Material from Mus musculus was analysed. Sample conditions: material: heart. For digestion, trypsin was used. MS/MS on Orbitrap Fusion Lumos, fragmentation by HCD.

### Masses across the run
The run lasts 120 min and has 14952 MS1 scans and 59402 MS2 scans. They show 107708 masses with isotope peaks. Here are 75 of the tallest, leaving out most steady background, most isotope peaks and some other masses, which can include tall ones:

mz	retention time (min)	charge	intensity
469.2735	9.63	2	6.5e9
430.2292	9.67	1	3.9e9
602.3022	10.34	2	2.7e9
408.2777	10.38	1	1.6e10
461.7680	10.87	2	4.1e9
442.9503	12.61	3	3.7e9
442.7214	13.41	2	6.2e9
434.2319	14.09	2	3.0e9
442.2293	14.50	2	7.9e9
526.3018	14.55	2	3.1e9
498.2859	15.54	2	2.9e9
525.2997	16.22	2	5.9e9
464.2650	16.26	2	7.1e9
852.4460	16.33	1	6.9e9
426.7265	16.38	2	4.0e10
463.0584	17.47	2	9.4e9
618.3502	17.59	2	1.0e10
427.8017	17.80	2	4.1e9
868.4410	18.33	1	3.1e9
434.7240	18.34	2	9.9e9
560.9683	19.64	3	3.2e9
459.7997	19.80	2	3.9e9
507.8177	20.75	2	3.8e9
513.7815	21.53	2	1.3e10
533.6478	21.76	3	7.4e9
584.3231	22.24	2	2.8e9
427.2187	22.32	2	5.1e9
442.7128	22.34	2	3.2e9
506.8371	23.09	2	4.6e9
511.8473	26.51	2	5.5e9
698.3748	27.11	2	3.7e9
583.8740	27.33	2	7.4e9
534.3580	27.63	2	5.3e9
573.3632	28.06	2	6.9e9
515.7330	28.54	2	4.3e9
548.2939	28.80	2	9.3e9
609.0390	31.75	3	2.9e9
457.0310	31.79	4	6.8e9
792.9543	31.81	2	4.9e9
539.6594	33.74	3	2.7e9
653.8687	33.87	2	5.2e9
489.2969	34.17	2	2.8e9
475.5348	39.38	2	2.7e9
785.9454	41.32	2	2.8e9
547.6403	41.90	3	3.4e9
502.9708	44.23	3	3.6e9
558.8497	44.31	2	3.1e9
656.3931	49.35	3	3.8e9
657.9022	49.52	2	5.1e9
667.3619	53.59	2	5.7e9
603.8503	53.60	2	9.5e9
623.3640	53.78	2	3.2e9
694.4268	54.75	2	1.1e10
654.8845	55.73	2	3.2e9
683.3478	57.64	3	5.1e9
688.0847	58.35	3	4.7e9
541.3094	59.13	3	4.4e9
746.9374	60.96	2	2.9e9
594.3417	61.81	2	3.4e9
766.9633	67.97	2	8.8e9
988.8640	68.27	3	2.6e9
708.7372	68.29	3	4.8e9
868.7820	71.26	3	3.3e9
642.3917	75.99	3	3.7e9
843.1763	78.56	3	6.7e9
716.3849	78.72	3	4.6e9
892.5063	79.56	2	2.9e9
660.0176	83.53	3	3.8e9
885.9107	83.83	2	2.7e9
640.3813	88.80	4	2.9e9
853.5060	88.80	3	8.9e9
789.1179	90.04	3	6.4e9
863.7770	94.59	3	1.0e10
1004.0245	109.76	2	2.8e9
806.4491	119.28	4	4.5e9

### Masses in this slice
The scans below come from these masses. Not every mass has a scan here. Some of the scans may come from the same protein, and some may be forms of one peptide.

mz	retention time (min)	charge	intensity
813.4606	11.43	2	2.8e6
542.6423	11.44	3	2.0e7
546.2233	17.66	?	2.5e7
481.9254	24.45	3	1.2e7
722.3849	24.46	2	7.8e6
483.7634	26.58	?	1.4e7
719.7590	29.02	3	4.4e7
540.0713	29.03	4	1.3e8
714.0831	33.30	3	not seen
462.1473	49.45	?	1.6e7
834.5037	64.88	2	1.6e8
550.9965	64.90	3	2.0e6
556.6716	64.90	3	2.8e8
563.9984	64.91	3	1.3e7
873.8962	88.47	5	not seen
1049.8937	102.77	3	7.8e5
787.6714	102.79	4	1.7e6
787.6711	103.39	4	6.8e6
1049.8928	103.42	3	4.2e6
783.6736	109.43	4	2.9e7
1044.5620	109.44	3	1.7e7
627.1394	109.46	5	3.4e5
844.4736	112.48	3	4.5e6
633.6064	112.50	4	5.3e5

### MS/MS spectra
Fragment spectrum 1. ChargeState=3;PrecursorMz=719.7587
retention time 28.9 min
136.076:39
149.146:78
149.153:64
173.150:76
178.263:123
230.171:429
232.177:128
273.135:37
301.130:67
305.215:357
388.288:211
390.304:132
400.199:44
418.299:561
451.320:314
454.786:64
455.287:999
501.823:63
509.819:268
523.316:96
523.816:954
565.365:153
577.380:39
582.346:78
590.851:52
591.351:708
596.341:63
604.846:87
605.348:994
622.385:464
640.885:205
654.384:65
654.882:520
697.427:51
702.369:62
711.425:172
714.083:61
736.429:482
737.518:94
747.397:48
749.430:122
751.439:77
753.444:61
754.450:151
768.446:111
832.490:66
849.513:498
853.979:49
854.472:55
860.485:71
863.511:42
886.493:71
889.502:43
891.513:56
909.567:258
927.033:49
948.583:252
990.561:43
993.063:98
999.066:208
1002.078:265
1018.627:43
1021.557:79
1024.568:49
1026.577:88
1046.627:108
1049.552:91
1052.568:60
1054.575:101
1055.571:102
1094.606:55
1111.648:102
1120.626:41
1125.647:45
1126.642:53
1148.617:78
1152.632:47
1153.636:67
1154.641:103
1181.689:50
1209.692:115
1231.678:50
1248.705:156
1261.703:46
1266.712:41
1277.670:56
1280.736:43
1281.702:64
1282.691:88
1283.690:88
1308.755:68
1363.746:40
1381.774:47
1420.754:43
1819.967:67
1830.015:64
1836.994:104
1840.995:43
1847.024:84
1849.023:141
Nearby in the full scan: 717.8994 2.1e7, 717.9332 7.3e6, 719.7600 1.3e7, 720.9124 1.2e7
Fragment ions: 451.320 is y1, 565.365 is y2, 622.385 is y3, 736.429 is y4, 849.513 is y5, 948.583 is y6, 1111.648 is y7, 1248.705 is y8, 1420.754 is y10, 737.518 is b1, 909.567 is b3, 455.287 is b3(2+), 1046.627 is b4, 523.816 is b4(2+), 1209.692 is b5, 605.348 is b5(2+), 1308.755 is b6, 654.882 is b6(2+), 711.425 is b7(2+), 768.446 is b8(2+), 853.979 is b10(2+), 832.490 is y5-NH3, 1231.678 is y8-NH3, 702.369 is y10-NH3(2+), 596.341 is b5-H2O(2+), 1018.627 is a4, 1181.689 is a5, 714.083 is prec-NH3(3+), 273.135 is int HY-CO, 301.130 is int HY, 400.199 is int HYV, 136.076 is immonium Y, 305.215 is tag ion
Proposed peptides:
#1 (tmtpro)-K(tmtpro)GDHYVLNGNK(tmtpro) (0.99)
From: Isovaleryl-CoA dehydrogenase, mitochondrial (Ivd, Q9JHI5)

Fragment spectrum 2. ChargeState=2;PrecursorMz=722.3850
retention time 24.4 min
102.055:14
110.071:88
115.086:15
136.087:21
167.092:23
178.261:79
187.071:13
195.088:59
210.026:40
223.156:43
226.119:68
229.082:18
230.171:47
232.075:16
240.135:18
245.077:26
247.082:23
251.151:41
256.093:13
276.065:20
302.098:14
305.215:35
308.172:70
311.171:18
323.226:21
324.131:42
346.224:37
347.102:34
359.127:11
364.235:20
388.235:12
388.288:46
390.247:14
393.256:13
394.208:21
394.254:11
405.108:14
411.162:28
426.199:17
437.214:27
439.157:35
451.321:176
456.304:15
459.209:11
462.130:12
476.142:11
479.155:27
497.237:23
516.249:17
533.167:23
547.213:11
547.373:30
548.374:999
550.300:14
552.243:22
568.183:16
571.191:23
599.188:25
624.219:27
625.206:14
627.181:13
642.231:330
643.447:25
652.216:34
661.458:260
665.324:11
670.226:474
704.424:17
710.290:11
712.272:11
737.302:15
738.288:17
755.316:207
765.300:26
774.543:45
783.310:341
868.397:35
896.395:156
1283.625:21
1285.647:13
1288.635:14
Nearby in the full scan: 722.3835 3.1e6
Fragment ions: 451.321 is y1, 548.374 is y2, 661.458 is y3, 774.543 is y4, 456.304 is y5(2+), 232.075 is b2, 347.102 is b3, 476.142 is b4, 533.167 is b5, 670.226 is b6, 783.310 is b7, 896.395 is b8, 643.447 is y3-H2O, 652.216 is b6-H2O, 765.300 is b7-H2O, 642.231 is a6, 755.316 is a7, 868.397 is a8, 167.092 is int GH-CO, 187.071 is int EG, 195.088 is int GH, 223.156 is int HI-CO, 245.077 is int DE, 251.151 is int HI, 276.065 is int C(cam)D, 302.098 is int DEG, 308.172 is int GHI, 324.131 is int EGH, 364.235 is int HII, 405.108 is int C(cam)DE, 437.214 is int EGHI, 439.157 is int DEGH, 462.130 is int C(cam)DEG, 102.055 is immonium E, 110.071 is immonium H, 305.215 is tag ion
Proposed peptides:
#1 AC(cam)DEGHIIPK(tmtpro) (0.99)
From: Isovaleryl-CoA dehydrogenase, mitochondrial (Ivd, Q9JHI5)

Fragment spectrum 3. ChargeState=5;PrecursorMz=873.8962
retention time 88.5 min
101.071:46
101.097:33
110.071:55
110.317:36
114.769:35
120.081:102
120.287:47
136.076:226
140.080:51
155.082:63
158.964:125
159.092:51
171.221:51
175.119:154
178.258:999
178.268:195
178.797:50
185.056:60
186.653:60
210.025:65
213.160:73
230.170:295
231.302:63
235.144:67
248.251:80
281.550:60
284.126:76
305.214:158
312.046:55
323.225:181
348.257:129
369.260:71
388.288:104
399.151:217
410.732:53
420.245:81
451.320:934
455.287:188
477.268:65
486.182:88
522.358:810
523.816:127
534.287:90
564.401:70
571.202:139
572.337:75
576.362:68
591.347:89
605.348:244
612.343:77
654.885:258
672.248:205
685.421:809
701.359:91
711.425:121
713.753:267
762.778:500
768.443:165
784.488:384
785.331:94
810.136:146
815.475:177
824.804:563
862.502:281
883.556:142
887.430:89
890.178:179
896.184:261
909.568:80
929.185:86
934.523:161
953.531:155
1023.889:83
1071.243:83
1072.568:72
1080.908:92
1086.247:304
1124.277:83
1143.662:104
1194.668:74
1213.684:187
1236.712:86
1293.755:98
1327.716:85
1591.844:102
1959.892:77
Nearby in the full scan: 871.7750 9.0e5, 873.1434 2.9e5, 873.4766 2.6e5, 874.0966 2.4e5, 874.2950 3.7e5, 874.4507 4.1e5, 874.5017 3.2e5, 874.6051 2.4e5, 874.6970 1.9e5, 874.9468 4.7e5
Relative to scan 1, the neutral mass is about 2208.19 Da heavier. Shared peaks include that scan's b3, b3(2+), b4(2+), b5(2+), b6(2+), b7(2+), b8(2+) and y1.
Fragment ions: 451.320 is y1, 522.358 is y2, 685.421 is y3, 784.488 is y4, 883.556 is y5, 369.260 is b1(2+), 909.568 is b3, 455.287 is b3(2+), 523.816 is b4(2+), 605.348 is b5(2+), 654.885 is b6(2+), 711.425 is b7(2+), 768.443 is b8(2+), 713.753 is b11(3+), 1143.662 is b12(2+), 762.778 is b12(3+), 1236.712 is b13(2+), 824.804 is b13(3+), 862.502 is b14(3+), 896.184 is b15(3+), 934.523 is b16(3+), 953.531 is b17(3+), 1086.247 is b21(3+), 1194.668 is b24(3+), 155.082 is int GP, 213.160 is int VL, 284.126 is int PDA, 399.151 is int PDAD, 110.071 is immonium H, 120.081 is immonium F, 136.076 is immonium Y, 159.092 is immonium W, 305.214 is tag ion
Proposed peptides:
#1 (tmtpro)-K(tmtpro)GDHYVLNGNK(tmtpro)FWITN(deam)GPDADILVVYAK(tmtpro) (0.70)
#2 (tmtpro)-K(tmtpro)GDHYVLNGNK(tmtpro)FWITNGPDADILVVYAK(tmtpro) at M+1 (0.10)
Deamidation and a 13C precursor both add about 1 Da.
From: Isovaleryl-CoA dehydrogenase, mitochondrial (Ivd, Q9JHI5)

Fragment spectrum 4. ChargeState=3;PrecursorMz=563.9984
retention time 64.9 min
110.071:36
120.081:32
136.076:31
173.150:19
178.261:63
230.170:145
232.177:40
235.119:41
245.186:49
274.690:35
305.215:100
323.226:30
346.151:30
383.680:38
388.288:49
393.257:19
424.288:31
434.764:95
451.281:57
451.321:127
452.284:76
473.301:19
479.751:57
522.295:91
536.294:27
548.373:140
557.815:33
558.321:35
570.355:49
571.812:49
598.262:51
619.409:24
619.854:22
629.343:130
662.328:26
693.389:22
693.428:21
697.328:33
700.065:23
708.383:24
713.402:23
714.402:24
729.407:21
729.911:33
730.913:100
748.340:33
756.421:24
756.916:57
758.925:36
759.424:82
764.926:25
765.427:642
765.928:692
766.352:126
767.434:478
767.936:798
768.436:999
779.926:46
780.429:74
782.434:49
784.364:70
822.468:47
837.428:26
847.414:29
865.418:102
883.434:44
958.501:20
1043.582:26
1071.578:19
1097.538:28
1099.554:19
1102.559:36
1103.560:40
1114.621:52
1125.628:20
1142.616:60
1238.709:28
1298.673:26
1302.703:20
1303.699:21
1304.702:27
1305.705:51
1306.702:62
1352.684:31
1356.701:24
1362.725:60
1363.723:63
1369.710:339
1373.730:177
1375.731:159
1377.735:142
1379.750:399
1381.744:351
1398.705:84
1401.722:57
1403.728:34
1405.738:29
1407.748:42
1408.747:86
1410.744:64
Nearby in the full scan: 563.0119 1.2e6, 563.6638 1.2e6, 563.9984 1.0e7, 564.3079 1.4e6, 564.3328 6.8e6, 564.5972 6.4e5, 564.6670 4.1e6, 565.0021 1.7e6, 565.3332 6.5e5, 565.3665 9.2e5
Fragment ions: nothing assigned
Proposed peptides: no reliable match

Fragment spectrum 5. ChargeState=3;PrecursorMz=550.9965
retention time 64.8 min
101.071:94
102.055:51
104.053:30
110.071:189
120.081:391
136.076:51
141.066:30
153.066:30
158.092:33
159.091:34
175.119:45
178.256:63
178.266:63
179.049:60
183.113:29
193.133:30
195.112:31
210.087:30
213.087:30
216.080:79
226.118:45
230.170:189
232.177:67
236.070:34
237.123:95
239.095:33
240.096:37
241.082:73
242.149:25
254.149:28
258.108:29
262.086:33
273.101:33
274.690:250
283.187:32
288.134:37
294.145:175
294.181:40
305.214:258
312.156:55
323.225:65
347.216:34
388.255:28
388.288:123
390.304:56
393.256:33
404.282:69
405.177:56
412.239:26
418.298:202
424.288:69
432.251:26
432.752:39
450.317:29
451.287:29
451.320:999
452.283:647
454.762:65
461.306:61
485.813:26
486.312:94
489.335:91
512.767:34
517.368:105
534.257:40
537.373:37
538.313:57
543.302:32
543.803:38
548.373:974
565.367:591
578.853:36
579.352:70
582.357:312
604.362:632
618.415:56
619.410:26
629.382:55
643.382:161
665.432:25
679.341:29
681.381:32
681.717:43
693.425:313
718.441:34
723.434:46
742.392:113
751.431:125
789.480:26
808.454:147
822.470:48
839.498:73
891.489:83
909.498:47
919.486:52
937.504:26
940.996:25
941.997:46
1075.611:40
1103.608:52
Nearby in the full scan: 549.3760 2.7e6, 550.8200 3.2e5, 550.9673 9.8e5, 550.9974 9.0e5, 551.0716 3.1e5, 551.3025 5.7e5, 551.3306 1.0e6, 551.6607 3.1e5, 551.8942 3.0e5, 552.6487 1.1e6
Fragment ions: 451.320 is y1, 548.373 is y2, 274.690 is y2(2+), 619.410 is y3, 452.283 is b1, 565.367 is b2, 693.425 is b3, 822.470 is b4, 919.486 is b5, 1103.608 is b7, 424.288 is a1, 537.373 is a2, 665.432 is a3, 891.489 is a5, 1075.611 is a7, 240.096 is int QE-H2O, 242.149 is int LQ, 258.108 is int QE, 101.071 is immonium Q, 102.055 is immonium E, 120.081 is immonium F, 305.214 is tag ion
Proposed peptides:
#1 (tmtpro)-FLQEN(-nh3)LAPK(tmtpro) (0.75)
From: Isovaleryl-CoA dehydrogenase, mitochondrial (Ivd, Q9JHI5), if the peptide is right

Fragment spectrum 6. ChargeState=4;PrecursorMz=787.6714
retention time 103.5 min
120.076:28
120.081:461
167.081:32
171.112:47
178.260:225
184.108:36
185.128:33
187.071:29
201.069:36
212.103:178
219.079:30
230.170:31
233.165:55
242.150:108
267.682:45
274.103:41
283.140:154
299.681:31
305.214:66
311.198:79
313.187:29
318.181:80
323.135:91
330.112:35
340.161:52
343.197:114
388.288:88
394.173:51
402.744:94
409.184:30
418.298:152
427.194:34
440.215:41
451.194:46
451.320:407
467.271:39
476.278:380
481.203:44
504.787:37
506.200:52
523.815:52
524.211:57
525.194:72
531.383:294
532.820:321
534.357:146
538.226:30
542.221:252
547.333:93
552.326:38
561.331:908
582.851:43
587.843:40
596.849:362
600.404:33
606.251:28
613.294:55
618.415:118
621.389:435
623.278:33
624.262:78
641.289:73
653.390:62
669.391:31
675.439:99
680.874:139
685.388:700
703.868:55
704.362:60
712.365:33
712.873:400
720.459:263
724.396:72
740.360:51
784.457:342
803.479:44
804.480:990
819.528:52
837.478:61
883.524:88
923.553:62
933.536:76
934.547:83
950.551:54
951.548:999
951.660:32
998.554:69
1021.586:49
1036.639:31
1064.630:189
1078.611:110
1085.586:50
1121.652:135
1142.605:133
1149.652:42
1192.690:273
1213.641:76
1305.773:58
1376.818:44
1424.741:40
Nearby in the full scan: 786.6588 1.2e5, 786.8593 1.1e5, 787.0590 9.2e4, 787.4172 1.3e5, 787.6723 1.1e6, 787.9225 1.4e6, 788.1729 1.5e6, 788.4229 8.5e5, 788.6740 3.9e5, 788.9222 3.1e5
Fragment ions: 451.320 is y1, 299.681 is y2(2+), 685.388 is y3, 343.197 is y3(2+), 784.457 is y4, 883.524 is y5, 998.554 is y6, 1085.586 is y7, 1142.605 is y8, 1213.641 is y9, 1424.741 is y11, 712.873 is y11(2+), 418.298 is b1, 531.383 is b2, 618.415 is b3, 675.439 is b4, 804.480 is b5, 951.548 is b6, 1064.630 is b7, 1121.652 is b8, 1192.690 is b9, 1305.773 is b10, 1376.818 is b11, 534.357 is y2-CH4SO, 267.682 is y2-CH4SO(2+), 621.389 is y3-CH4SO, 311.198 is y3-CH4SO(2+), 720.459 is y4-CH4SO, 819.528 is y5-CH4SO, 934.547 is y6-CH4SO, 1021.586 is y7-CH4SO, 1078.611 is y8-CH4SO, 1149.652 is y9-CH4SO, 680.874 is y11-CH4SO(2+), 703.868 is y11-H2O(2+), 704.362 is y11-NH3(2+), 600.404 is b3-H2O, 933.536 is b6-H2O, 923.553 is a6, 1036.639 is a7, 171.112 is int IG, 184.108 is int PN-CO, 185.128 is int AL, 187.071 is int GE, 201.069 is int MS-H2O, 212.103 is int PN, 219.079 is int MS, 242.150 is int IGA, 274.103 is int SGE, 283.140 is int PNA, 313.187 is int GALA, 318.181 is int FIG, 340.161 is int PNAG, 427.194 is int PNAGS, 542.221 is int PNAGSD, 120.081 is immonium F, 305.214 is tag ion
Proposed peptides:
#1 (tmtpro)-LISGEFIGALAMSEPNAGSDVVSM(ox)K(tmtpro) (0.99)
From: Isovaleryl-CoA dehydrogenase, mitochondrial (Ivd, Q9JHI5)

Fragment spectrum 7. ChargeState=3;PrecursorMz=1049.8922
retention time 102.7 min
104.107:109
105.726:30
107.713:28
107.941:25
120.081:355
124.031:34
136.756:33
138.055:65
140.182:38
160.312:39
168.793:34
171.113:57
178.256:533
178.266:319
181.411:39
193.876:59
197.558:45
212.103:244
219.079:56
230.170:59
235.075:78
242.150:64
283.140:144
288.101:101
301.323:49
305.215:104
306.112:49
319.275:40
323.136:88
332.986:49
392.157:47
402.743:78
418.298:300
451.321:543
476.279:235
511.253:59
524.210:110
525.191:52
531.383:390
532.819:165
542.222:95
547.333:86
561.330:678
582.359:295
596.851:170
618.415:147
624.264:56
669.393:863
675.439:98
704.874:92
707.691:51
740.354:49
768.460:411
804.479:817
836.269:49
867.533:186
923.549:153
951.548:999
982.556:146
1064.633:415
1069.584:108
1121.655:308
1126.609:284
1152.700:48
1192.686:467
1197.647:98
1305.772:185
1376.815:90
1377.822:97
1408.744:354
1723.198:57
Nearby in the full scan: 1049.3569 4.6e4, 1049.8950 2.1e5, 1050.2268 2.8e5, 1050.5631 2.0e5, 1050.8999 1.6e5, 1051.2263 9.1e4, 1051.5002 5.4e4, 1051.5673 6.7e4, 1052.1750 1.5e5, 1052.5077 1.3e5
The same neutral mass as scan 6, in a different charge state. A modification may sit on another residue here, which would move the fragments between the two sites. The peaks in common include that scan's b5, b6, b7, b8, b9, b10, b11 and y1.
Fragment ions: 451.321 is y1, 582.359 is y2, 669.393 is y3, 768.460 is y4, 867.533 is y5, 982.556 is y6, 1069.584 is y7, 1126.609 is y8, 1197.647 is y9, 1408.744 is y11, 704.874 is y11(2+), 418.298 is b1, 531.383 is b2, 618.415 is b3, 675.439 is b4, 804.479 is b5, 951.548 is b6, 1064.633 is b7, 1121.655 is b8, 1192.686 is b9, 1305.772 is b10, 1376.815 is b11, 923.549 is a6, 171.113 is int IG, 212.103 is int PN, 219.079 is int AM(ox), 235.075 is int M(ox)S, 242.150 is int IGA, 283.140 is int PNA, 288.101 is int AM(ox)S-H2O, 306.112 is int AM(ox)S, 542.222 is int PNAGSD, 120.081 is immonium F, 305.215 is tag ion, 1377.822 is b11 13C
Proposed peptides:
#1 (tmtpro)-LISGEFIGALAM(ox)SEPNAGSDVVSMK(tmtpro) (0.99)
From: Isovaleryl-CoA dehydrogenase, mitochondrial (Ivd, Q9JHI5)

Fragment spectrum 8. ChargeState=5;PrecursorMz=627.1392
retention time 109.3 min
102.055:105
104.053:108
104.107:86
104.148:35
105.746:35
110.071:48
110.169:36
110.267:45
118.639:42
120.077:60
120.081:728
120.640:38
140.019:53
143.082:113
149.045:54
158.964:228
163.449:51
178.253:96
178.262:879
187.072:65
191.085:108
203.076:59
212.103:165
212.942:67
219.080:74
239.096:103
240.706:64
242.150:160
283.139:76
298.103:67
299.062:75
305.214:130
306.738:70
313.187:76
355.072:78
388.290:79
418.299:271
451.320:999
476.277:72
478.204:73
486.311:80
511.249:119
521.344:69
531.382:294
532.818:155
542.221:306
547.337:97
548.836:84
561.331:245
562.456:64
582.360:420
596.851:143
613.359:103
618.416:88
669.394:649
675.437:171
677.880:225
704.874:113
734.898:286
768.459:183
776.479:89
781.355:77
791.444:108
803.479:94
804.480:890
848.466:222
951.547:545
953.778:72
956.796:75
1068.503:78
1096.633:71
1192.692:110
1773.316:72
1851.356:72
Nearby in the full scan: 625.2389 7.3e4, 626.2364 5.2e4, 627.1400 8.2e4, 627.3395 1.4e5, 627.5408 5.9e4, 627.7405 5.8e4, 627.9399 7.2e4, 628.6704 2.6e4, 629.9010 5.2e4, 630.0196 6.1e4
Against scan 7, this peptide measures about 16.00 Da lighter. Recurring here: scan 7's b5, b6, b9, y1, y2, y3, y4 and y11(2+).
Fragment ions: 451.320 is y1, 582.360 is y2, 669.394 is y3, 768.459 is y4, 704.874 is y11(2+), 418.299 is b1, 531.382 is b2, 618.416 is b3, 675.437 is b4, 804.480 is b5, 951.547 is b6, 1192.692 is b9, 187.072 is int GE, 191.085 is int MS-CO, 212.103 is int PN, 219.080 is int MS, 242.150 is int IGA, 283.139 is int PNA, 313.187 is int GALA, 542.221 is int PNAGSD, 102.055 is immonium E, 104.053 is immonium M, 120.081 is immonium F, 305.214 is tag ion
Proposed peptides:
#1 (tmtpro)-LISGEFIGALAMSEPNAGSDVVSMK(tmtpro) (0.99)
From: Isovaleryl-CoA dehydrogenase, mitochondrial (Ivd, Q9JHI5)

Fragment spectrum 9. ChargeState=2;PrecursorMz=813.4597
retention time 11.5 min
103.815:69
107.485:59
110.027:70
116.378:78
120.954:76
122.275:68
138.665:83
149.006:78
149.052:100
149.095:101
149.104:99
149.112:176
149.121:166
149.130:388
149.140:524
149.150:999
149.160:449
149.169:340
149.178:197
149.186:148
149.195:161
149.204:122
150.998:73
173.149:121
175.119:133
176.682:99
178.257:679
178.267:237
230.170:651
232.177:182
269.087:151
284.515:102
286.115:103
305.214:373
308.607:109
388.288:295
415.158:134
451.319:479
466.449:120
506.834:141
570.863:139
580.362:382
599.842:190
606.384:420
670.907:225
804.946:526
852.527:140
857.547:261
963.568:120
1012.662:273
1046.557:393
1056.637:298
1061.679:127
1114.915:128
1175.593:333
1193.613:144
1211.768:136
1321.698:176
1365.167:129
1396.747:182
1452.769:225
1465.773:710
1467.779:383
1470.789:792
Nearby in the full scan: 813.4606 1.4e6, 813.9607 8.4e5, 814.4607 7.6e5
Fragment ions: 451.319 is y1, 580.362 is y2, 1012.662 is y3, 570.863 is y4(2+), 1211.768 is y5, 606.384 is y5(2+), 670.907 is y6(2+), 286.115 is b3, 415.158 is b4, 1046.557 is b7, 1175.593 is b8, 269.087 is b3-NH3, 804.946 is prec-NH3(2+), 305.214 is tag ion
Proposed peptides:
#1 NGNEAQK(tmtpro)EK(tmtpro) (0.99)
From: Isovaleryl-CoA dehydrogenase, mitochondrial (Ivd, Q9JHI5)

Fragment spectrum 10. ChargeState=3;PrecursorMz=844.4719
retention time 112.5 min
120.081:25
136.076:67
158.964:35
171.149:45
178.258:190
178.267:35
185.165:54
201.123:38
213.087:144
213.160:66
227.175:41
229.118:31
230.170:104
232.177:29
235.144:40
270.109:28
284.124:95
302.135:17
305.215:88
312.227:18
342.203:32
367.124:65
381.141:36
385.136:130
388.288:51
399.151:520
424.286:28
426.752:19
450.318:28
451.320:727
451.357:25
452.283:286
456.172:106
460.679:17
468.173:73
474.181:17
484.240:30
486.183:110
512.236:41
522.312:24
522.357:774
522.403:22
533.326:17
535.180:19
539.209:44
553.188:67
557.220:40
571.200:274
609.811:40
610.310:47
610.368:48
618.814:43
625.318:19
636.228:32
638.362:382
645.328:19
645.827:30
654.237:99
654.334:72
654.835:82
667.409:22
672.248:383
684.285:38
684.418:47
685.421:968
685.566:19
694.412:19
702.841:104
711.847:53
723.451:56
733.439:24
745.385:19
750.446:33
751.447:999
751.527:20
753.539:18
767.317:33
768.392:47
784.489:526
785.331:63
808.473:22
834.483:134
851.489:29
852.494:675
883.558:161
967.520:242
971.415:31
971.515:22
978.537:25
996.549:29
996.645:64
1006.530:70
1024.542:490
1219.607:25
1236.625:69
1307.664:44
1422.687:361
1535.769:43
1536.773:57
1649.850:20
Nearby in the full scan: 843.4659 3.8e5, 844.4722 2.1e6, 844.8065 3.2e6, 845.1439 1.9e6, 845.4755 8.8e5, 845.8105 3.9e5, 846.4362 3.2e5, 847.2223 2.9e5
Fragment ions: 451.320 is y1, 522.357 is y2, 685.421 is y3, 784.489 is y4, 883.558 is y5, 996.645 is y6, 452.283 is b1, 638.362 is b2, 751.447 is b3, 852.494 is b4, 967.520 is b5, 1024.542 is b6, 1236.625 is b8, 1307.664 is b9, 1422.687 is b10, 1535.769 is b11, 667.409 is y3-H2O, 733.439 is b3-H2O, 834.483 is b4-H2O, 1006.530 is b6-H2O, 1219.607 is b8-NH3, 424.286 is a1, 610.368 is a2, 723.451 is a3, 996.549 is a6, 185.165 is int LV-CO, 201.123 is int DI-CO, 213.087 is int PD, 213.160 is int LV, 227.175 is int IL, 229.118 is int DI, 270.109 is int N(deam)GP, 284.124 is int PDA, 312.227 is int LVV, 342.203 is int DIL, 385.136 is int N(deam)GPD, 399.151 is int PDAD, 512.236 is int PDADI, 625.318 is int PDADIL, 120.081 is immonium F, 136.076 is immonium Y, 305.215 is tag ion, 1536.773 is b11 13C
Proposed peptides:
#1 (tmtpro)-FWITN(deam)GPDADILVVYAK(tmtpro) (0.99)
From: Isovaleryl-CoA dehydrogenase, mitochondrial (Ivd, Q9JHI5)

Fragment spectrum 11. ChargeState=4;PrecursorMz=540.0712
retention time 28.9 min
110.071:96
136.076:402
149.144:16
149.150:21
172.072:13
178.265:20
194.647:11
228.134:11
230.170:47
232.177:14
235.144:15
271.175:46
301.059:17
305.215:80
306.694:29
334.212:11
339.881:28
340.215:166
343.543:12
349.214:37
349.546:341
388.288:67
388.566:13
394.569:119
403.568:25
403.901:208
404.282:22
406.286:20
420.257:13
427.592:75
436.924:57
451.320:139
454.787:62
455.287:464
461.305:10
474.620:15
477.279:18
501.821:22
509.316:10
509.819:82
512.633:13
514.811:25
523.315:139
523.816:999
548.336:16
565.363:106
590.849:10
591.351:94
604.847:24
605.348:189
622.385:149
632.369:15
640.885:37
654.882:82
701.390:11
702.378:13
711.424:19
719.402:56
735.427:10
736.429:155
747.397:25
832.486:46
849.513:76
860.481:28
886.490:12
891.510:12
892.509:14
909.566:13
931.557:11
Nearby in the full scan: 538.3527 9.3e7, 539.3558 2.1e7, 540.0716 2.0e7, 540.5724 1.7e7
Same neutral mass as scan 1, in a different charge state and at about the same time. The peaks in common include that scan's b5(2+), b6(2+), b7(2+), y1, y2, y3, y4 and y5.
Fragment ions: 451.320 is y1, 565.363 is y2, 622.385 is y3, 736.429 is y4, 849.513 is y5, 909.566 is b3, 455.287 is b3(2+), 523.816 is b4(2+), 349.546 is b4(3+), 605.348 is b5(2+), 403.901 is b5(3+), 654.882 is b6(2+), 436.924 is b6(3+), 711.424 is b7(2+), 474.620 is b7(3+), 512.633 is b8(3+), 548.336 is y2-NH3, 719.402 is y4-NH3, 832.486 is y5-NH3, 931.557 is y6-NH3, 514.811 is b4-H2O(2+), 172.072 is int NG, 228.134 is int LN, 110.071 is immonium H, 136.076 is immonium Y, 305.215 is tag ion
Proposed peptides:
#1 (tmtpro)-K(tmtpro)GDHYVLNGNK(tmtpro) (0.99)
From: Isovaleryl-CoA dehydrogenase, mitochondrial (Ivd, Q9JHI5)

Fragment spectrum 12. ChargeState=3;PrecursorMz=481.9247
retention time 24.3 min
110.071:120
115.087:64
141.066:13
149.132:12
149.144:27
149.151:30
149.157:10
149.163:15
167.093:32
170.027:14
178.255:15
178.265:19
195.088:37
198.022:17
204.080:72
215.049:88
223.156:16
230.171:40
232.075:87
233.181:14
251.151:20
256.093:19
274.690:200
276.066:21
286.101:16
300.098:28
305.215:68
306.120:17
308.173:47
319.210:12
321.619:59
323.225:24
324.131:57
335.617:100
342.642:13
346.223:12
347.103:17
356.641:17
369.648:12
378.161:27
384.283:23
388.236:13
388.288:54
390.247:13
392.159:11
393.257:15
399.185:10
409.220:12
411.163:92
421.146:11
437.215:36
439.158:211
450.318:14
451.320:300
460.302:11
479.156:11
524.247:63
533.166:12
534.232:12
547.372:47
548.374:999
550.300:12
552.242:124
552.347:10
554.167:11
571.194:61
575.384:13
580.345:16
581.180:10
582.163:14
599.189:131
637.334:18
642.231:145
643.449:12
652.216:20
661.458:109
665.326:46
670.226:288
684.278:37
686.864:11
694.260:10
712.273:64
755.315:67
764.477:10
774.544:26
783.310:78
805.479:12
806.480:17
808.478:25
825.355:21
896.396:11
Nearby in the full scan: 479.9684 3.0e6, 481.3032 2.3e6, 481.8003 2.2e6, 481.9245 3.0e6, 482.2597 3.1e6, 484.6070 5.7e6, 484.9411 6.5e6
Same neutral mass as scan 2, in a different charge state and at about the same time. Shared peaks include that scan's b5, b6, b7, b8, y1, y2, y3 and y4.
Fragment ions: 451.320 is y1, 548.374 is y2, 274.690 is y2(2+), 661.458 is y3, 774.544 is y4, 686.864 is y9(2+), 232.075 is b2, 347.103 is b3, 533.166 is b5, 670.226 is b6, 335.617 is b6(2+), 783.310 is b7, 392.159 is b7(2+), 896.396 is b8, 643.449 is y3-H2O, 652.216 is b6-H2O, 204.080 is a2, 642.231 is a6, 755.315 is a7, 167.093 is int GH-CO, 195.088 is int GH, 223.156 is int HI-CO, 251.151 is int HI, 276.066 is int C(cam)D, 306.120 is int EGH-H2O, 308.173 is int GHI, 324.131 is int EGH, 437.215 is int EGHI, 439.158 is int DEGH, 110.071 is immonium H, 305.215 is tag ion
Proposed peptides:
#1 AC(cam)DEGHIIPK(tmtpro) (0.99)
From: Isovaleryl-CoA dehydrogenase, mitochondrial (Ivd, Q9JHI5)

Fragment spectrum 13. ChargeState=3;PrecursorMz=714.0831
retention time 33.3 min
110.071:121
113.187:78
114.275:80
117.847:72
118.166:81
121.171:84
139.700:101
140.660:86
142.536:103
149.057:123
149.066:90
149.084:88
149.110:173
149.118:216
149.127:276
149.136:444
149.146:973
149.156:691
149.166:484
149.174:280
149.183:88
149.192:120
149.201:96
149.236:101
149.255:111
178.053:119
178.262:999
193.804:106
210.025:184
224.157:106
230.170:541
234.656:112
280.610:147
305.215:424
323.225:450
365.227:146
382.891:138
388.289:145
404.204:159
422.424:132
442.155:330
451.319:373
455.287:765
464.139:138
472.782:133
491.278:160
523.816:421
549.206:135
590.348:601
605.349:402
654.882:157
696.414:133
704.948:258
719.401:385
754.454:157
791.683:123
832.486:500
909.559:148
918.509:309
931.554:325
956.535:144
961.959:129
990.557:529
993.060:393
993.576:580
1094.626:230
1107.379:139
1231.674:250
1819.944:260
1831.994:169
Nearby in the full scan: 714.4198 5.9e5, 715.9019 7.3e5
Compared with scan 1, the neutral mass is about 17.03 Da lighter. Shared peaks include scan 1's b3, b3(2+), b4(2+), b5(2+), b6(2+) and y1. Moved by the same mass: scan 1's y4 to 719.401, y5 to 832.486, y6 to 931.554, y7 to 1094.626, y8 to 1231.674.
Fragment ions: 451.319 is y1, 719.401 is y4, 832.486 is y5, 931.554 is y6, 1094.626 is y7, 1231.674 is y8, 909.559 is b3, 455.287 is b3(2+), 523.816 is b4(2+), 605.349 is b5(2+), 654.882 is b6(2+), 110.071 is immonium H, 305.215 is tag ion
Proposed peptides:
#1 (tmtpro)-K(tmtpro)GDHYVLN(-nh3)GNK(tmtpro) (0.60)
#2 (tmtpro)-K(tmtpro)GDHYVLNGN(-nh3)K(tmtpro) (0.10)
The fragments leave the site open.
From: Isovaleryl-CoA dehydrogenase, mitochondrial (Ivd, Q9JHI5), if the peptide is right

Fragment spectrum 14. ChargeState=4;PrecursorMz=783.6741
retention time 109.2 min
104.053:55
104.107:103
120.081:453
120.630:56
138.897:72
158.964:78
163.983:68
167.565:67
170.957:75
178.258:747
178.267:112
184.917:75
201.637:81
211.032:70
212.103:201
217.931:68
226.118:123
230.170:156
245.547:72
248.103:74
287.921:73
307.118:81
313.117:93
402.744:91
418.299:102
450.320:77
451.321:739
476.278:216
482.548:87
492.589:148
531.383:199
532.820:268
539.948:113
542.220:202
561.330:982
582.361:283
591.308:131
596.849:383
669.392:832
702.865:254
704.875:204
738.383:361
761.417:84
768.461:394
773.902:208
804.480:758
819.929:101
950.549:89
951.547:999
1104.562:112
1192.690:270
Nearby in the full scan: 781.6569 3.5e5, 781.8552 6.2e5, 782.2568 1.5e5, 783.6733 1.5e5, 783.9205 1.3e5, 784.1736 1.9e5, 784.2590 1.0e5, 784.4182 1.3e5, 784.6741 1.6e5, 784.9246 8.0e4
Same neutral mass as scan 8, at another charge and at about the same time. Shared peaks include scan 8's b5, b6, b9, y1, y2, y3, y4 and y11(2+).
Fragment ions: 451.321 is y1, 582.361 is y2, 669.392 is y3, 768.461 is y4, 704.875 is y11(2+), 418.299 is b1, 531.383 is b2, 804.480 is b5, 951.547 is b6, 1192.690 is b9, 212.103 is int PN, 542.220 is int PNAGSD, 104.053 is immonium M, 120.081 is immonium F
Proposed peptides:
#1 (tmtpro)-LISGEFIGALAMSEPNAGSDVVSMK(tmtpro) (0.90)
From: Isovaleryl-CoA dehydrogenase, mitochondrial (Ivd, Q9JHI5)

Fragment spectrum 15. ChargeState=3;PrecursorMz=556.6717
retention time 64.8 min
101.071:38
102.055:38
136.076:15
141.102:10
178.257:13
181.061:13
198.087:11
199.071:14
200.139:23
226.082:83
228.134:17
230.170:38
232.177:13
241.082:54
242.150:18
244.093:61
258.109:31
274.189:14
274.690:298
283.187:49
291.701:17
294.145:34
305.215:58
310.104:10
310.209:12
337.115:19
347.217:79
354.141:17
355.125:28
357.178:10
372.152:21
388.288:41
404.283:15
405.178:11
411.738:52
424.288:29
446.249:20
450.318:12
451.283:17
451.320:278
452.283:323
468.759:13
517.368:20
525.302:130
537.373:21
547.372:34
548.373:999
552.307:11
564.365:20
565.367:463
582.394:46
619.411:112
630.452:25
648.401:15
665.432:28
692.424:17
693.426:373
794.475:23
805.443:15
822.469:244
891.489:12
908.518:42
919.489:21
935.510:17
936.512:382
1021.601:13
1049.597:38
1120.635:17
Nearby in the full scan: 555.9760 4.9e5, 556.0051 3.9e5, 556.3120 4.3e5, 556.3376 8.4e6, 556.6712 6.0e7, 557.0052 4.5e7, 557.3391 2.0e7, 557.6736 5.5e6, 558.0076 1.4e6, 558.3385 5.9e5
Fragment ions: 451.320 is y1, 548.373 is y2, 274.690 is y2(2+), 619.411 is y3, 310.209 is y3(2+), 452.283 is b1, 565.367 is b2, 693.426 is b3, 822.469 is b4, 936.512 is b5, 1049.597 is b6, 1120.635 is b7, 805.443 is b4-NH3, 919.489 is b5-NH3, 424.288 is a1, 537.373 is a2, 665.432 is a3, 794.475 is a4, 908.518 is a5, 1021.601 is a6, 200.139 is int NL-CO, 226.082 is int EN-H2O, 228.134 is int NL, 242.150 is int LQ, 244.093 is int EN, 258.109 is int QE, 354.141 is int QEN-H2O, 357.178 is int ENL, 372.152 is int QEN, 101.071 is immonium Q, 102.055 is immonium E, 305.215 is tag ion
Proposed peptides:
#1 (tmtpro)-FLQENLAPK(tmtpro) (0.99)
From: Isovaleryl-CoA dehydrogenase, mitochondrial (Ivd, Q9JHI5)

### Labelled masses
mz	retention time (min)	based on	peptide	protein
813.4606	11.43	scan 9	NGNEAQK(tmtpro)EK(tmtpro)	Ivd
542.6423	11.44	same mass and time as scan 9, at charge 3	NGNEAQK(tmtpro)EK(tmtpro)	Ivd
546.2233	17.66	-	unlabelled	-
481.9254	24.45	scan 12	AC(cam)DEGHIIPK(tmtpro)	Ivd
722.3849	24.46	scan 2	AC(cam)DEGHIIPK(tmtpro)	Ivd
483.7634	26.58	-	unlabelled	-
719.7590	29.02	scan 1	(tmtpro)-K(tmtpro)GDHYVLNGNK(tmtpro)	Ivd
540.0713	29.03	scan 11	(tmtpro)-K(tmtpro)GDHYVLNGNK(tmtpro)	Ivd
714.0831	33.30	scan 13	(tmtpro)-K(tmtpro)GDHYVLN(-nh3)GNK(tmtpro) (uncertain)	Ivd, if the peptide is right
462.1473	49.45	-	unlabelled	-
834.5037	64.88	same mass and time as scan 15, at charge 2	(tmtpro)-FLQENLAPK(tmtpro)	Ivd
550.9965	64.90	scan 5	(tmtpro)-FLQEN(-nh3)LAPK(tmtpro) (uncertain)	Ivd, if the peptide is right
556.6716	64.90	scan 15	(tmtpro)-FLQENLAPK(tmtpro)	Ivd
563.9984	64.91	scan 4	unlabelled	-
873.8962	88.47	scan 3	(tmtpro)-K(tmtpro)GDHYVLNGNK(tmtpro)FWITN(deam)GPDADILVVYAK(tmtpro) (uncertain)	Ivd
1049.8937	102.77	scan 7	(tmtpro)-LISGEFIGALAM(ox)SEPNAGSDVVSMK(tmtpro)	Ivd
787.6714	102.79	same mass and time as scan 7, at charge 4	(tmtpro)-LISGEFIGALAM(ox)SEPNAGSDVVSMK(tmtpro)	Ivd
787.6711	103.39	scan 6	(tmtpro)-LISGEFIGALAMSEPNAGSDVVSM(ox)K(tmtpro)	Ivd
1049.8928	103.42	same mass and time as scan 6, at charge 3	(tmtpro)-LISGEFIGALAMSEPNAGSDVVSM(ox)K(tmtpro)	Ivd
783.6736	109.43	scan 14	(tmtpro)-LISGEFIGALAMSEPNAGSDVVSMK(tmtpro)	Ivd
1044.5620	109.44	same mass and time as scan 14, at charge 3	(tmtpro)-LISGEFIGALAMSEPNAGSDVVSMK(tmtpro)	Ivd
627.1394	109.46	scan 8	(tmtpro)-LISGEFIGALAMSEPNAGSDVVSMK(tmtpro)	Ivd
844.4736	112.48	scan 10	(tmtpro)-FWITN(deam)GPDADILVVYAK(tmtpro)	Ivd
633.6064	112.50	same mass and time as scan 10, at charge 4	(tmtpro)-FWITN(deam)GPDADILVVYAK(tmtpro)	Ivd

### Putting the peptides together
- Scans 1, 2, 3, 6, 7, 8, 9, 10, 11, 12, 14 and 15: 7 peptides of Isovaleryl-CoA dehydrogenase, mitochondrial (Ivd, Q9JHI5). These scans cover residues 57-65, 141-149, 154-178, 184-211 and 347-356 of its 424 residues. Scans 5 and 13 may belong here too.